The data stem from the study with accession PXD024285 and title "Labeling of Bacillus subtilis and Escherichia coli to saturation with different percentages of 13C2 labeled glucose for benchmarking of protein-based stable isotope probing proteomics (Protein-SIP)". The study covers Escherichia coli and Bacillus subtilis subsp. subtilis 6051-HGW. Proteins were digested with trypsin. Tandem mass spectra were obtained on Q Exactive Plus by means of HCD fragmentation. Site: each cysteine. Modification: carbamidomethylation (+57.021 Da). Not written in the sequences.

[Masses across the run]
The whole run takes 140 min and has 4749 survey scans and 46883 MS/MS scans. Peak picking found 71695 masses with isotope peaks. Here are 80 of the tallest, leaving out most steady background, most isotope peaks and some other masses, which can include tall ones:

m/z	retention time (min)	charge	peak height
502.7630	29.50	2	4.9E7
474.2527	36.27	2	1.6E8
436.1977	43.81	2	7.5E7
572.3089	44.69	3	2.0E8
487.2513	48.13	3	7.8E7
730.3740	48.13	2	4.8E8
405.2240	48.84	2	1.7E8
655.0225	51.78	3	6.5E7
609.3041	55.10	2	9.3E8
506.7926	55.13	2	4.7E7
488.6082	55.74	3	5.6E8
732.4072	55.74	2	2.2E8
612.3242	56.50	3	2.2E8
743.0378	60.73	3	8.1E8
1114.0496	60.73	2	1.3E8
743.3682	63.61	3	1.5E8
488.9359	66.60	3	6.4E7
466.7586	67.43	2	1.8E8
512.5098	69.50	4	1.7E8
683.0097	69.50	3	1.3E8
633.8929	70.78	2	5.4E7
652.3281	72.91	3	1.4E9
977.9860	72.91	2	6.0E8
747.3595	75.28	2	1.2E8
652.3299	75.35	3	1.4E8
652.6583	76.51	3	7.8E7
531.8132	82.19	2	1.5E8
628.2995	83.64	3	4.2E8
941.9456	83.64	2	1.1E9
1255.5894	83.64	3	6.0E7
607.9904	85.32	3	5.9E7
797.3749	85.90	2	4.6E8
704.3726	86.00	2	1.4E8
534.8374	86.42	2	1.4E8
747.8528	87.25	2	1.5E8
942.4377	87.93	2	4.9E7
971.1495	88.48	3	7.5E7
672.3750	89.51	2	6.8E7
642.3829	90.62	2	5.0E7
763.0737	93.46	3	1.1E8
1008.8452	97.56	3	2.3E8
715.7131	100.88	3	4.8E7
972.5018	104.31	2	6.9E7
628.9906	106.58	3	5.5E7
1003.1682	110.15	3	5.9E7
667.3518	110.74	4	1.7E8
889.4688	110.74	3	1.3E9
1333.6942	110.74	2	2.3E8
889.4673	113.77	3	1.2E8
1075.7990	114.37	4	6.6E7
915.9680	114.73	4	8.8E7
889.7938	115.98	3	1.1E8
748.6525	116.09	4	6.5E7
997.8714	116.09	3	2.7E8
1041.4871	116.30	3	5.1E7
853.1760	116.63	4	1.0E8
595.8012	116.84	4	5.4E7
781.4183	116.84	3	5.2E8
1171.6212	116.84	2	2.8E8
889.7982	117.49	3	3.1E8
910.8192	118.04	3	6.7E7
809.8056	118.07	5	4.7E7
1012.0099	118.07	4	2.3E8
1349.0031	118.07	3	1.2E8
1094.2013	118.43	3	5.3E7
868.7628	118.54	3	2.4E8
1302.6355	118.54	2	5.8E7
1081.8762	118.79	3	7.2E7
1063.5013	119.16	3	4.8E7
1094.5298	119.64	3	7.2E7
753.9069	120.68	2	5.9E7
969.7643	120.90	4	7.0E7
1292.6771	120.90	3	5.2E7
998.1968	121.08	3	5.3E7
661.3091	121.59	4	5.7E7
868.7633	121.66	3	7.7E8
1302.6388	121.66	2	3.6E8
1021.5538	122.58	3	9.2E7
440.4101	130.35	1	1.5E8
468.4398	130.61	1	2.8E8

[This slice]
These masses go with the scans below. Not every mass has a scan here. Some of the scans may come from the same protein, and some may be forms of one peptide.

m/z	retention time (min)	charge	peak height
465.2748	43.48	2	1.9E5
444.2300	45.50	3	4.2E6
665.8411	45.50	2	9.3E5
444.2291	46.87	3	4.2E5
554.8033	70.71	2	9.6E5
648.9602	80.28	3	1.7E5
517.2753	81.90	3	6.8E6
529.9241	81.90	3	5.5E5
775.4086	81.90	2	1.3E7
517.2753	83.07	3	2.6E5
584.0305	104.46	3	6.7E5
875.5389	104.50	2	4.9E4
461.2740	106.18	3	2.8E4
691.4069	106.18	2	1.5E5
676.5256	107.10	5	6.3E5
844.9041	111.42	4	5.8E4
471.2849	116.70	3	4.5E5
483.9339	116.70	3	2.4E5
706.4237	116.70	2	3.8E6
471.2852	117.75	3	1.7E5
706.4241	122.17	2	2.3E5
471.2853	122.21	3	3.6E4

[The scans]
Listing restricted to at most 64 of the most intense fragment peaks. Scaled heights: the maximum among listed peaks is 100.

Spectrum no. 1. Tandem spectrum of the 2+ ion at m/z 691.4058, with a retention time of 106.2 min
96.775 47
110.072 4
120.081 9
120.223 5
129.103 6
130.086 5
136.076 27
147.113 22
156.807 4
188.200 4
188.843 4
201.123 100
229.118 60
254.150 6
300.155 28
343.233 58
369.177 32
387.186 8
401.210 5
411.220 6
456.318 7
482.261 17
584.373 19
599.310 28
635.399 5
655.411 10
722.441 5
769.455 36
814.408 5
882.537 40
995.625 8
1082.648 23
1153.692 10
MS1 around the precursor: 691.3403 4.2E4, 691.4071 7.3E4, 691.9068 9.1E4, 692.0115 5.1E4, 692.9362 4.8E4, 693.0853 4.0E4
Call: DLASILNAGALPVK [0.99]
Fragment matches:
96.775 47 ?
110.072 4 ?
120.081 9 ?
120.223 5 ?
129.103 6 y1-H2O
130.086 5 y1-NH3
136.076 27 ?
147.113 22 y1
156.807 4 ?
188.200 4 ?
188.843 4 ?
201.123 100 a2
229.118 60 b2
254.150 6 ?
300.155 28 b3
343.233 58 y3
369.177 32 b4-H2O
387.186 8 b4
401.210 5 ?
411.220 6 ?
456.318 7 y4
482.261 17 b5-H2O
584.373 19 y6
599.310 28 ?
635.399 5 ?
655.411 10 y7
722.441 5 ?
769.455 36 y8
814.408 5 ?
882.537 40 y9
995.625 8 y10
1082.648 23 y11
1153.692 10 y12

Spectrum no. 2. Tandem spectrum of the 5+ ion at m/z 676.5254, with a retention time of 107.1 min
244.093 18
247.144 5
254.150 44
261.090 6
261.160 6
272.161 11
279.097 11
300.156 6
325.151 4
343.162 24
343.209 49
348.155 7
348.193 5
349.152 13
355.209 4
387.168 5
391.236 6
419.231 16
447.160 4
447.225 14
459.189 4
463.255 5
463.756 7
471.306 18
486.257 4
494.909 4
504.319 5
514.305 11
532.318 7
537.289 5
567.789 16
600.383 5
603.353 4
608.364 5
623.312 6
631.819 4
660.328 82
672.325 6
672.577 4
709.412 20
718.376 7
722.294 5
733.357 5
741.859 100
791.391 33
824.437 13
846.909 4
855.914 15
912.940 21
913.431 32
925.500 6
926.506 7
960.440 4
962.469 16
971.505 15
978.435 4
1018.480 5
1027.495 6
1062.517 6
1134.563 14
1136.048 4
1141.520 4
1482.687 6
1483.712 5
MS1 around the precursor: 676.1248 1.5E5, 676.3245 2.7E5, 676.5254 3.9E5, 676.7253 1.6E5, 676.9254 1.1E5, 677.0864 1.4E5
Call: ATVFIADMEQFAEVNEVYGQYFDTHKPAR at M+2 [0.99]
Fragment matches:
244.093 18 internal NE
247.144 5 internal VF
254.150 44 b3-H2O
261.090 6 internal ME
261.160 6 internal FI
272.161 11 b3
279.097 11 ?
300.156 6 internal IAD
325.151 4 internal EVN-H2O
343.162 24 internal EVN
343.209 49 y3
348.155 7 internal FAE
348.193 5 internal TVF
349.152 13 internal YGQ
355.209 4 y6²⁺
387.168 5 ?
391.236 6 a4
419.231 16 b4
447.160 4 ?
447.225 14 internal FIAD
459.189 4 ?
463.255 5 ?
463.756 7 ?
471.306 18 y4
486.257 4 y8²⁺
494.909 4 y12³⁺
504.319 5 a5
514.305 11 b5-H2O
532.318 7 b5
537.289 5 ?
567.789 16 y9²⁺
600.383 5 ?
603.353 4 b6
608.364 5 y5
623.312 6 y10-NH3²⁺
631.819 4 y10²⁺
660.328 82 y11²⁺
672.325 6 ?
672.577 4 ?
709.412 20 y6
718.376 7 b7
722.294 5 ?
733.357 5 ?
741.859 100 y12²⁺
791.391 33 y13²⁺
824.437 13 y7
846.909 4 y14-H2O²⁺
855.914 15 y14²⁺
912.940 21 y15²⁺
913.431 32 ?
925.500 6 ?
926.506 7 ?
960.440 4 b9-H2O
962.469 16 y16²⁺
971.505 15 y8
978.435 4 ?
1018.480 5 y17-NH3²⁺
1027.495 6 ?
1062.517 6 y18²⁺
1134.563 14 y9
1136.048 4 y19²⁺
1141.520 4 ?
1482.687 6 ?
1483.712 5 ?

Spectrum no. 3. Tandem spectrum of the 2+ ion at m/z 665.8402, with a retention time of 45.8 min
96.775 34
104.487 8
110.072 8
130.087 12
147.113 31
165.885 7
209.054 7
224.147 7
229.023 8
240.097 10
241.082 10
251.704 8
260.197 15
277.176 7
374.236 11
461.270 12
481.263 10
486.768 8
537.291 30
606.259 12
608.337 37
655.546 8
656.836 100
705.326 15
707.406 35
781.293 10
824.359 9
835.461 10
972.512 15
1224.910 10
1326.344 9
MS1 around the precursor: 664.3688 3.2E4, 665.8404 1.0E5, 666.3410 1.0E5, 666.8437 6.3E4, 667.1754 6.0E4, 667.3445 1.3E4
Call: EQTHQVFSNLK [0.99]
Fragment matches:
96.775 34 ?
104.487 8 ?
110.072 8 H immonium
130.087 12 y1-NH3
147.113 31 y1
165.885 7 ?
209.054 7 ?
224.147 7 ?
229.023 8 ?
240.097 10 b2-H2O
241.082 10 b2-NH3
251.704 8 ?
260.197 15 y2
277.176 7 ?
374.236 11 y3
461.270 12 y4
481.263 10 ?
486.768 8 y8²⁺
537.291 30 y9²⁺
606.259 12 b5-H2O
608.337 37 y5
655.546 8 ?
656.836 100 precursor-H2O²⁺
705.326 15 b6-H2O
707.406 35 y6
781.293 10 ?
824.359 9 ?
835.461 10 y7
972.512 15 y8
1224.910 10 ?
1326.344 9 ?

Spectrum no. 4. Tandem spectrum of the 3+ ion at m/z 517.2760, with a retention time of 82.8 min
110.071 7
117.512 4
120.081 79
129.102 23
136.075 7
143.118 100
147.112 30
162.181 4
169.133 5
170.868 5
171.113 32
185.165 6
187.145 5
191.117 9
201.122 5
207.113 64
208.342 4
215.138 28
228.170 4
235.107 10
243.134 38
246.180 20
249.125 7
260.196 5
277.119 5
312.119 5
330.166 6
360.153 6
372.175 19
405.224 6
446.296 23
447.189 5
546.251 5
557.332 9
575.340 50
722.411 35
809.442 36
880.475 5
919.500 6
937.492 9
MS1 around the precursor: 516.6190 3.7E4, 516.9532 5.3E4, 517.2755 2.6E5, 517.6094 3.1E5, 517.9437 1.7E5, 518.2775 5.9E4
Call: AVLEEAGASFETVVK [0.99]
Fragment matches:
110.071 7 ?
117.512 4 ?
120.081 79 F immonium
129.102 23 y1-H2O
136.075 7 ?
143.118 100 a2
147.112 30 y1
162.181 4 ?
169.133 5 ?
170.868 5 ?
171.113 32 b2
185.165 6 ?
187.145 5 ?
191.117 9 ?
201.122 5 internal TV
207.113 64 internal SF-CO
208.342 4 ?
215.138 28 y4-NH3²⁺
228.170 4 y2-H2O
235.107 10 internal SF
243.134 38 internal LE
246.180 20 y2
249.125 7 internal FE-CO
260.196 5 ?
277.119 5 internal FE
312.119 5 ?
330.166 6 internal ETV
360.153 6 ?
372.175 19 internal LEE
405.224 6 y7²⁺
446.296 23 y4
447.189 5 ?
546.251 5 ?
557.332 9 y5-H2O
575.340 50 y5
722.411 35 y6
809.442 36 y7
880.475 5 y8
919.500 6 y9-H2O
937.492 9 y9

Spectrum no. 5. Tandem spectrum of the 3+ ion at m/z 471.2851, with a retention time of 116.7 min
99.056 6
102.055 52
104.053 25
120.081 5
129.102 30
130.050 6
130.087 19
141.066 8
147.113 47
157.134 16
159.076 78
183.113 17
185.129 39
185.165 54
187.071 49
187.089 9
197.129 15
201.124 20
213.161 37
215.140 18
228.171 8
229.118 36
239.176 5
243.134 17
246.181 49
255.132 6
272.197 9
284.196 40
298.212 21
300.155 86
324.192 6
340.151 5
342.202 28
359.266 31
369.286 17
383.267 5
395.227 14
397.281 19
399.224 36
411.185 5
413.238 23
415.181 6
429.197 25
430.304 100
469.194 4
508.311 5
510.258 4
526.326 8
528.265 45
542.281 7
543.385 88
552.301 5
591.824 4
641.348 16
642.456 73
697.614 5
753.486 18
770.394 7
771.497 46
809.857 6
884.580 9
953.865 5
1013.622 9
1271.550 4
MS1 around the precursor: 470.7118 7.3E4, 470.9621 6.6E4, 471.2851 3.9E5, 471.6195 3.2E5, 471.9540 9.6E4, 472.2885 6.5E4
Call: DALVEIEVIALVK [0.99]
Fragment matches:
99.056 6 ?
102.055 52 E immonium
104.053 25 ?
120.081 5 ?
129.102 30 y1-H2O
130.050 6 ?
130.087 19 y1-NH3
141.066 8 ?
147.113 47 y1
157.134 16 internal AL-CO
159.076 78 a2
183.113 17 ?
185.129 39 internal AL
185.165 54 internal LV-CO
187.071 49 b2
187.089 9 ?
197.129 15 ?
201.124 20 internal VE-CO
213.161 37 internal LV
215.140 18 internal EI-CO
228.171 8 y2-H2O
229.118 36 internal VE
239.176 5 ?
243.134 17 internal EI
246.181 49 y2
255.132 6 ?
272.197 9 y5²⁺
284.196 40 internal ALV
298.212 21 internal IAL
300.155 86 b3
324.192 6 internal LVE-H2O
340.151 5 ?
342.202 28 internal LVE
359.266 31 y3
369.286 17 ?
383.267 5 ?
395.227 14 ?
397.281 19 internal VIAL
399.224 36 b4
411.185 5 ?
413.238 23 internal ALVE
415.181 6 ?
429.197 25 ?
430.304 100 y4
469.194 4 ?
508.311 5 ?
510.258 4 b5-H2O
526.326 8 ?
528.265 45 b5
542.281 7 ?
543.385 88 y5
552.301 5 ?
591.824 4 ?
641.348 16 b6
642.456 73 y6
697.614 5 ?
753.486 18 y7-H2O
770.394 7 b7
771.497 46 y7
809.857 6 ?
884.580 9 y8
953.865 5 ?
1013.622 9 y9
1271.550 4 ?

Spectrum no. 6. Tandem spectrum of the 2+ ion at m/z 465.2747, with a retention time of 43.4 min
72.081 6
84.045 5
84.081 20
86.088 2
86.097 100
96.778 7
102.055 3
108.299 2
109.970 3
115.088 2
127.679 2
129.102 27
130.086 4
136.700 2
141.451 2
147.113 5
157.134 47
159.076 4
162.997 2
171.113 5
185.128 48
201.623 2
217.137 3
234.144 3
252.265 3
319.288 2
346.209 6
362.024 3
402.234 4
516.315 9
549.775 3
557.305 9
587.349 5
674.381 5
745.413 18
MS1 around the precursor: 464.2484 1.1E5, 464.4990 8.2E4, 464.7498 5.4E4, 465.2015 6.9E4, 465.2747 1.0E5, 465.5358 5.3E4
Call: LAASAGIGAAK [0.99]
Fragment matches:
72.081 6 ?
84.045 5 ?
84.081 20 K-NH3 immonium
86.088 2 ?
86.097 100 L/I immonium
96.778 7 ?
102.055 3 ?
108.299 2 ?
109.970 3 ?
115.088 2 ?
127.679 2 ?
129.102 27 y1-H2O
130.086 4 y1-NH3
136.700 2 ?
141.451 2 ?
147.113 5 y1
157.134 47 a2
159.076 4 internal AS
162.997 2 ?
171.113 5 internal GI
185.128 48 b2
201.623 2 ?
217.137 3 ?
234.144 3 ?
252.265 3 ?
319.288 2 ?
346.209 6 y4
362.024 3 ?
402.234 4 ?
516.315 9 y6
549.775 3 ?
557.305 9 ?
587.349 5 y7
674.381 5 y8
745.413 18 y9

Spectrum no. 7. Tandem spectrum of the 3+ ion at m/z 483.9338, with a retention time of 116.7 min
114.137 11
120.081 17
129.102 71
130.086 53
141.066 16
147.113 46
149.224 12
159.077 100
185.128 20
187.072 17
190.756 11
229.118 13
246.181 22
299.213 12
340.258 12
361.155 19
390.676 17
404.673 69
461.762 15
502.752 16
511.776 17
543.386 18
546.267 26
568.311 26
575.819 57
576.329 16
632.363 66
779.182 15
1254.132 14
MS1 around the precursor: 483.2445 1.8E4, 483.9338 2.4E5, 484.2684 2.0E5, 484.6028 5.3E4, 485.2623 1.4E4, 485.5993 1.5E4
Relative to scan 5, this peptide measures about 37.95 Da heavier. The peaks in common include scan 5's b2, y1, y2 and y5.
Call: DALVEIEVIALVK with a calcium ion in place of two protons (+37.947 Da) (unlocalised) [0.90]
Fragment matches:
114.137 11 ?
120.081 17 ?
129.102 71 y1-H2O
130.086 53 y1-NH3
141.066 16 ?
147.113 46 y1
149.224 12 ?
159.077 100 a2
185.128 20 internal AL
187.072 17 b2
190.756 11 ?
229.118 13 internal VE
246.181 22 y2
299.213 12 ?
340.258 12 ?
361.155 19 ?
390.676 17 ?
404.673 69 ?
461.762 15 y8²⁺
502.752 16 ?
511.776 17 ?
543.386 18 y5
546.267 26 ?
568.311 26 ?
575.819 57 y10²⁺
576.329 16 ?
632.363 66 y11²⁺
779.182 15 ?
1254.132 14 ?

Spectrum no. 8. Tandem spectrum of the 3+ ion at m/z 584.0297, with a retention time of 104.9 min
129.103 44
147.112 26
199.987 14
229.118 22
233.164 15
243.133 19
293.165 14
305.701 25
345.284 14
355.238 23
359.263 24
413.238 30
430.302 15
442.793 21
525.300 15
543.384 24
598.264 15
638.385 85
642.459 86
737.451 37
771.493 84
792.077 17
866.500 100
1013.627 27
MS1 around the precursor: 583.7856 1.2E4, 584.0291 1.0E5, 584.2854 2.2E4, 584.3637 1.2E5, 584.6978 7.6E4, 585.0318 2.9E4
Relative to scan 5, this peptide measures about 338.23 Da heavier. Recurring here: scan 5's y1, y3, y4, y5, y6, y7 and y9. Moved by the same mass: that scan's b2 to 525.300 (b5 here), b3 to 638.385 (b6 here), b4 to 737.451 (b7 here), b5 to 866.500 (b8 here).
Call: LPKDALVEIEVIALVK [0.99]
Fragment matches:
129.103 44 y1-H2O
147.112 26 y1
199.987 14 ?
229.118 22 internal VE
233.164 15 ?
243.133 19 internal EI
293.165 14 ?
305.701 25 ?
345.284 14 ?
355.238 23 ?
359.263 24 y3
413.238 30 internal ALVE
430.302 15 y4
442.793 21 y8²⁺
525.300 15 b5
543.384 24 y5
598.264 15 ?
638.385 85 b6
642.459 86 y6
737.451 37 b7
771.493 84 y7
792.077 17 ?
866.500 100 b8
1013.627 27 y9

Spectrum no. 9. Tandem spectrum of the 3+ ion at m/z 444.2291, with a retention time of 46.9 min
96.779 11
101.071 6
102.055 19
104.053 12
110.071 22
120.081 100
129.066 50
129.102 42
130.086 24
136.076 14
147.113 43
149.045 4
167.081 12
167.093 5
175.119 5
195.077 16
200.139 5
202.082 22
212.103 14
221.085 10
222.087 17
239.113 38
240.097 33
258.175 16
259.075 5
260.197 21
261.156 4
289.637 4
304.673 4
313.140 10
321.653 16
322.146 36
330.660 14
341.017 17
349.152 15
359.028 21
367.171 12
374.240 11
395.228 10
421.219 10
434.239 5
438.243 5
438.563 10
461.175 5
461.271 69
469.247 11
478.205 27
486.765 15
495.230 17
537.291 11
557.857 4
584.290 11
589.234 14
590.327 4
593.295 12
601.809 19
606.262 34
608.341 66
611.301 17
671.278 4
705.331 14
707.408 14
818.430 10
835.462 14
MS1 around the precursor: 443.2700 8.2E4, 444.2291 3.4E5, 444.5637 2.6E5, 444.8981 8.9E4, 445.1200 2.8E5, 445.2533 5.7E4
The same neutral mass as scan 3, in a different charge state. Recurring here: that scan's y2, y3, y4, y5, y6, y7, y8²⁺ and y9²⁺.
Call: EQTHQVFSNLK [0.99]
Fragment matches:
96.779 11 ?
101.071 6 Q immonium
102.055 19 a1
104.053 12 ?
110.071 22 H immonium
120.081 100 F immonium
129.066 50 ?
129.102 42 y1-H2O
130.086 24 y1-NH3
136.076 14 ?
147.113 43 y1
149.045 4 ?
167.081 12 ?
167.093 5 ?
175.119 5 ?
195.077 16 ?
200.139 5 ?
202.082 22 internal SN
212.103 14 ?
221.085 10 ?
222.087 17 ?
239.113 38 internal TH
240.097 33 b2-H2O
258.175 16 ?
259.075 5 ?
260.197 21 y2
261.156 4 ?
289.637 4 ?
304.673 4 y5²⁺
313.140 10 ?
321.653 16 ?
322.146 36 ?
330.660 14 ?
341.017 17 ?
349.152 15 internal FSN
359.028 21 ?
367.171 12 internal QTH
374.240 11 y3
395.228 10 ?
421.219 10 ?
434.239 5 ?
438.243 5 ?
438.563 10 ?
461.175 5 ?
461.271 69 y4
469.247 11 ?
478.205 27 b4-H2O
486.765 15 y8²⁺
495.230 17 internal QTHQ
537.291 11 y9²⁺
557.857 4 ?
584.290 11 ?
589.234 14 ?
590.327 4 y5-H2O
593.295 12 ?
601.809 19 ?
606.262 34 b5-H2O
608.341 66 y5
611.301 17 ?
671.278 4 ?
705.331 14 b6-H2O
707.408 14 y6
818.430 10 ?
835.462 14 y7

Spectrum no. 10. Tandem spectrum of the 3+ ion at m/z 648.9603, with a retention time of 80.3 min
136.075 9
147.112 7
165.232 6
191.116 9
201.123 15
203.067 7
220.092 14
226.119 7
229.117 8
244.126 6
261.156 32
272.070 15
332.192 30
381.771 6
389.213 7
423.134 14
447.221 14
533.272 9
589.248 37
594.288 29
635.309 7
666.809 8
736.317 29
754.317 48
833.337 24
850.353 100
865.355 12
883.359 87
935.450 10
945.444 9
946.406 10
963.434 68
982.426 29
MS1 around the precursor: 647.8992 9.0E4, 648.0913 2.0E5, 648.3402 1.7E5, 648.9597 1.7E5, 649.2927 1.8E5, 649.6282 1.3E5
Call: KTEDDFNIVECFDANK [0.99]
Fragment matches:
136.075 9 ?
147.112 7 y1
165.232 6 ?
191.116 9 ?
201.123 15 internal VE-CO
203.067 7 ?
220.092 14 ?
226.119 7 ?
229.117 8 internal VE
244.126 6 y2-NH3
261.156 32 y2
272.070 15 ?
332.192 30 y3
381.771 6 ?
389.213 7 ?
423.134 14 internal CFD
447.221 14 y4
533.272 9 ?
589.248 37 b5
594.288 29 y5
635.309 7 ?
666.809 8 ?
736.317 29 b6
754.317 48 y6
833.337 24 b7-NH3
850.353 100 b7
865.355 12 y7-H2O
883.359 87 y7
935.450 10 a8
945.444 9 b8-H2O
946.406 10 b8-NH3
963.434 68 b8
982.426 29 y8

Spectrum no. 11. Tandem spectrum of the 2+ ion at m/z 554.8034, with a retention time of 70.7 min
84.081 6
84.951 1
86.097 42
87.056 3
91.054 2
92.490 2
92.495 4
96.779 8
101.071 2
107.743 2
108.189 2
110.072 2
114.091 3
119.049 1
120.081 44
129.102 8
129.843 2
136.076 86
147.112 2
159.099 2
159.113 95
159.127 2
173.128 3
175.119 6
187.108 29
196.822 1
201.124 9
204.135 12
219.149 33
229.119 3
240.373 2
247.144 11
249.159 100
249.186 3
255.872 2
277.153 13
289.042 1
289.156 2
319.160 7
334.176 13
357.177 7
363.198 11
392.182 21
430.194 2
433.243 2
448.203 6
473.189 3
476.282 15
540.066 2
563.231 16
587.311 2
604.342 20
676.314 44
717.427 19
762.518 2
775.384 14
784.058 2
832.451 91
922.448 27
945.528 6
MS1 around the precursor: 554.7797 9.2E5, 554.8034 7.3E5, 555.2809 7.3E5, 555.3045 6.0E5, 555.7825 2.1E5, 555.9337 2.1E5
Call: YIDLQLSTR [0.99]
Fragment matches:
84.081 6 ?
84.951 1 ?
86.097 42 L/I immonium
87.056 3 ?
91.054 2 ?
92.490 2 ?
92.495 4 ?
96.779 8 ?
101.071 2 Q immonium
107.743 2 ?
108.189 2 ?
110.072 2 ?
114.091 3 ?
119.049 1 ?
120.081 44 ?
129.102 8 ?
129.843 2 ?
136.076 86 Y immonium
147.112 2 ?
159.099 2 ?
159.113 95 ?
159.127 2 ?
173.128 3 internal LS-CO
175.119 6 y1
187.108 29 ?
196.822 1 ?
201.124 9 internal LS
204.135 12 ?
219.149 33 ?
229.119 3 internal ID
240.373 2 ?
247.144 11 ?
249.159 100 a2
249.186 3 ?
255.872 2 ?
277.153 13 b2
289.042 1 ?
289.156 2 ?
319.160 7 ?
334.176 13 ?
357.177 7 internal DLQ
363.198 11 y3
392.182 21 b3
430.194 2 ?
433.243 2 ?
448.203 6 ?
473.189 3 ?
476.282 15 y4
540.066 2 ?
563.231 16 ?
587.311 2 y5-NH3
604.342 20 y5
676.314 44 ?
717.427 19 y6
762.518 2 ?
775.384 14 ?
784.058 2 ?
832.451 91 y7
922.448 27 ?
945.528 6 y8

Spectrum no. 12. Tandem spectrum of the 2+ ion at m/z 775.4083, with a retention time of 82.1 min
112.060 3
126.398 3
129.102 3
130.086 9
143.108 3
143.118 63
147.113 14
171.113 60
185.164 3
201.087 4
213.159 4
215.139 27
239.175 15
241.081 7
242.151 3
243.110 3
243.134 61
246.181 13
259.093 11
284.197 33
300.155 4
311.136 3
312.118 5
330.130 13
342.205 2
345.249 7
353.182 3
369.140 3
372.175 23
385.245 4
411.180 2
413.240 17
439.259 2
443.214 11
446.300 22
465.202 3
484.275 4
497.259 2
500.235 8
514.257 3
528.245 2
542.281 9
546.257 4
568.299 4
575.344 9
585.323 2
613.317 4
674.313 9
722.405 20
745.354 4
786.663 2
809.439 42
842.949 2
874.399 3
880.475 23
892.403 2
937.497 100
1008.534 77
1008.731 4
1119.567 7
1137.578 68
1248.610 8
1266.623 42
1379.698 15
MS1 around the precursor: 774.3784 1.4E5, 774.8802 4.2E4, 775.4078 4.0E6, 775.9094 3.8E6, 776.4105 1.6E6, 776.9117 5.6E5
The same neutral mass as scan 4, in a different charge state. Recurring here: scan 4's y1, y2, y4, y5, y6, y7, y8 and y9.
Call: AVLEEAGASFETVVK [0.99]
Fragment matches:
112.060 3 ?
126.398 3 ?
129.102 3 y1-H2O
130.086 9 y1-NH3
143.108 3 ?
143.118 63 a2
147.113 14 y1
171.113 60 b2
185.164 3 internal VL-CO
201.087 4 internal EA
213.159 4 internal VL
215.139 27 internal LE-CO
239.175 15 ?
241.081 7 internal EE-H2O
242.151 3 ?
243.110 3 ?
243.134 61 internal LE
246.181 13 y2
259.093 11 internal EE
284.197 33 b3
300.155 4 ?
311.136 3 ?
312.118 5 internal EEA-H2O
330.130 13 internal EEA
342.205 2 internal VLE
345.249 7 y3
353.182 3 ?
369.140 3 ?
372.175 23 internal LEE
385.245 4 a4
411.180 2 ?
413.240 17 b4
439.259 2 ?
443.214 11 internal LEEA
446.300 22 y4
465.202 3 ?
484.275 4 ?
497.259 2 ?
500.235 8 ?
514.257 3 ?
528.245 2 ?
542.281 9 b5
546.257 4 ?
568.299 4 ?
575.344 9 y5
585.323 2 a6
613.317 4 b6
674.313 9 ?
722.405 20 y6
745.354 4 ?
786.663 2 ?
809.439 42 y7
842.949 2 ?
874.399 3 ?
880.475 23 y8
892.403 2 ?
937.497 100 y9
1008.534 77 y10
1008.731 4 ?
1119.567 7 y11-H2O
1137.578 68 y11
1248.610 8 y12-H2O
1266.623 42 y12
1379.698 15 y13

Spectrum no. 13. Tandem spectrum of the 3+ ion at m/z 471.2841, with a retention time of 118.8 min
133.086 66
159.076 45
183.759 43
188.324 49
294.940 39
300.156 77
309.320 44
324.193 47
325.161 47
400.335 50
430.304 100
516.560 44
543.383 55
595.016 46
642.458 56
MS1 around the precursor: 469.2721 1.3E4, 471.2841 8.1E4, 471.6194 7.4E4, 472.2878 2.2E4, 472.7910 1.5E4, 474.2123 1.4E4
The same precursor as scan 5, but 2 min later. Shared peaks include that scan's b3, y4, y5 and y6.
Call: DALVEIEVIALVK [0.90]
Fragment matches:
133.086 66 ?
159.076 45 a2
183.759 43 ?
188.324 49 ?
294.940 39 ?
300.156 77 b3
309.320 44 ?
324.193 47 ?
325.161 47 ?
400.335 50 ?
430.304 100 y4
516.560 44 ?
543.383 55 y5
595.016 46 ?
642.458 56 y6

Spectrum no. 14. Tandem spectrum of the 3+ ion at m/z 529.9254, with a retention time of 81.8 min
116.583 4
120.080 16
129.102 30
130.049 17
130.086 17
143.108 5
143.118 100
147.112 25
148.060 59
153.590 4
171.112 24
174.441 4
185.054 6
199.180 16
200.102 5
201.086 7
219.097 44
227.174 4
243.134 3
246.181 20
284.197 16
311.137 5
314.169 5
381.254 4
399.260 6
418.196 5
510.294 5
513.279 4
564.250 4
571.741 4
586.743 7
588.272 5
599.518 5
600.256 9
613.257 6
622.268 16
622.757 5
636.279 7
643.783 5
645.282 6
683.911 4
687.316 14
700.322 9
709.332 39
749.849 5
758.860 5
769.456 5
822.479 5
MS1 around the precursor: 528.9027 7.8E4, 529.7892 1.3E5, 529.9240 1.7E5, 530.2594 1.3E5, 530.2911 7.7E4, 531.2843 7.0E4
Call: AVLEEAGASFETVVK with a calcium ion in place of two protons (+37.947 Da) (unlocalised) [0.40]
Fragment matches:
116.583 4 ?
120.080 16 F immonium
129.102 30 y1-H2O
130.049 17 ?
130.086 17 y1-NH3
143.108 5 ?
143.118 100 a2
147.112 25 y1
148.060 59 ?
153.590 4 ?
171.112 24 b2
174.441 4 ?
185.054 6 ?
199.180 16 ?
200.102 5 internal AGA
201.086 7 ?
219.097 44 ?
227.174 4 ?
243.134 3 internal LE
246.181 20 y2
284.197 16 b3
311.137 5 ?
314.169 5 ?
381.254 4 ?
399.260 6 ?
418.196 5 ?
510.294 5 ?
513.279 4 ?
564.250 4 ?
571.741 4 ?
586.743 7 ?
588.272 5 y11²⁺
599.518 5 ?
600.256 9 ?
613.257 6 ?
622.268 16 ?
622.757 5 ?
636.279 7 ?
643.783 5 y12-H2O²⁺
645.282 6 ?
683.911 4 ?
687.316 14 ?
700.322 9 y13-H2O²⁺
709.332 39 y13²⁺
749.849 5 y14-H2O²⁺
758.860 5 y14²⁺
769.456 5 ?
822.479 5 ?

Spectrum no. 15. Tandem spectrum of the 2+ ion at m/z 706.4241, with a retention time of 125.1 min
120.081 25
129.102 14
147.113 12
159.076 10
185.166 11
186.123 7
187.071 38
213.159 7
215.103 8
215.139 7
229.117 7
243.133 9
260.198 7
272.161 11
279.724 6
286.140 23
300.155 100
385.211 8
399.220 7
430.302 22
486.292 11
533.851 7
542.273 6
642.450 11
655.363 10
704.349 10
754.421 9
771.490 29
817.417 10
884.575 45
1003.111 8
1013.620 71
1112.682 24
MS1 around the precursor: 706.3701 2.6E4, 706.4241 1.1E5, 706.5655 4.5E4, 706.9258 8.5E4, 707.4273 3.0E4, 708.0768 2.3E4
Same neutral mass as scan 5, at another charge, but 8 min later. Recurring here: scan 5's b3, b4, y1, y4, y6, y7, y8 and y9.
Call: DALVEIEVIALVK [0.99]
Fragment matches:
120.081 25 ?
129.102 14 y1-H2O
147.113 12 y1
159.076 10 a2
185.166 11 internal LV-CO
186.123 7 ?
187.071 38 b2
213.159 7 internal LV
215.103 8 ?
215.139 7 internal EI-CO
229.117 7 internal VE
243.133 9 internal EI
260.198 7 ?
272.161 11 a3
279.724 6 ?
286.140 23 ?
300.155 100 b3
385.211 8 ?
399.220 7 b4
430.302 22 y4
486.292 11 ?
533.851 7 ?
542.273 6 ?
642.450 11 y6
655.363 10 ?
704.349 10 ?
754.421 9 ?
771.490 29 y7
817.417 10 ?
884.575 45 y8
1003.111 8 ?
1013.620 71 y9
1112.682 24 y10

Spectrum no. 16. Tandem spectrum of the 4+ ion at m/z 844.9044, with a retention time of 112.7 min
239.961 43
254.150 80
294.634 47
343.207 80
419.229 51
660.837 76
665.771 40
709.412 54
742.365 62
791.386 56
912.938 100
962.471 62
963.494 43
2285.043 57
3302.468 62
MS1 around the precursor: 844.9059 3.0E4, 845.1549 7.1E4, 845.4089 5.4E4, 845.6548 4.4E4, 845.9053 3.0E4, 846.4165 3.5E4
Call: ATVFIADMEQFAEVNEVYGQYFDTHKPAR [0.60]
Fragment matches:
239.961 43 ?
254.150 80 b3-H2O
294.634 47 ?
343.207 80 y3
419.229 51 b4
660.837 76 ?
665.771 40 ?
709.412 54 y6
742.365 62 ?
791.386 56 y13²⁺
912.938 100 y15²⁺
962.471 62 y16²⁺
963.494 43 ?
2285.043 57 ?
3302.468 62 ?

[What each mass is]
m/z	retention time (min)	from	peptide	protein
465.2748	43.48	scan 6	LAASAGIGAAK	spo0M
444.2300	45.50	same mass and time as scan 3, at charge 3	EQTHQVFSNLK	ridA
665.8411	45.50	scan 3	EQTHQVFSNLK	ridA
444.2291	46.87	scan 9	EQTHQVFSNLK	ridA
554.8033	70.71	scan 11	YIDLQLSTR	spo0M
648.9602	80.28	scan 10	KTEDDFNIVECFDANK	nsrR
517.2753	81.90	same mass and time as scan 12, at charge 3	AVLEEAGASFETVVK	ridA
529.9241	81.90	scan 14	AVLEEAGASFETVVK + a calcium ion in place of two protons (+37.947 Da) (site open) (only a guess)	ridA, if the peptide is right
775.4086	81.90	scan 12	AVLEEAGASFETVVK	ridA
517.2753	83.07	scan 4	AVLEEAGASFETVVK	ridA
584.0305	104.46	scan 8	LPKDALVEIEVIALVK	ridA
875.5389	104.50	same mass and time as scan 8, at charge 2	LPKDALVEIEVIALVK	ridA
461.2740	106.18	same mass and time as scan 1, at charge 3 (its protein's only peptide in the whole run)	DLASILNAGALPVK	secDF (rests on one peptide)
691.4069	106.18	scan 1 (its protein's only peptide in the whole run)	DLASILNAGALPVK	secDF (rests on one peptide)
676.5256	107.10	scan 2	ATVFIADMEQFAEVNEVYGQYFDTHKPAR at M+2	ridA
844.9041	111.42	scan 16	ATVFIADMEQFAEVNEVYGQYFDTHKPAR (uncertain)	ridA, if the peptide is right
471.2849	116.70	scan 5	DALVEIEVIALVK	ridA
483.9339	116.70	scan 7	DALVEIEVIALVK with a calcium ion in place of two protons (+37.947 Da); the site is not settled	ridA
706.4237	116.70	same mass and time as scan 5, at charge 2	DALVEIEVIALVK	ridA
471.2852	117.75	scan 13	DALVEIEVIALVK	ridA
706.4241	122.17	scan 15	DALVEIEVIALVK	ridA
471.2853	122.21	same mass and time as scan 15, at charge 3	DALVEIEVIALVK	ridA

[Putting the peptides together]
- Scans 2, 3, 4, 5, 7, 8, 9, 12, 13 and 15: 5 peptides of 2-iminobutanoate/2-iminopropanoate deaminase (ridA, P37552). These scans cover residues 48-102 and 110-125 of its 125 residues. Scans 14 and 16 may belong here too.
- Scans 6 and 11: 2 peptides of Sporulation-control protein spo0M (spo0M, P71088). These scans cover residues 7-17 and 50-58 of its 258 residues.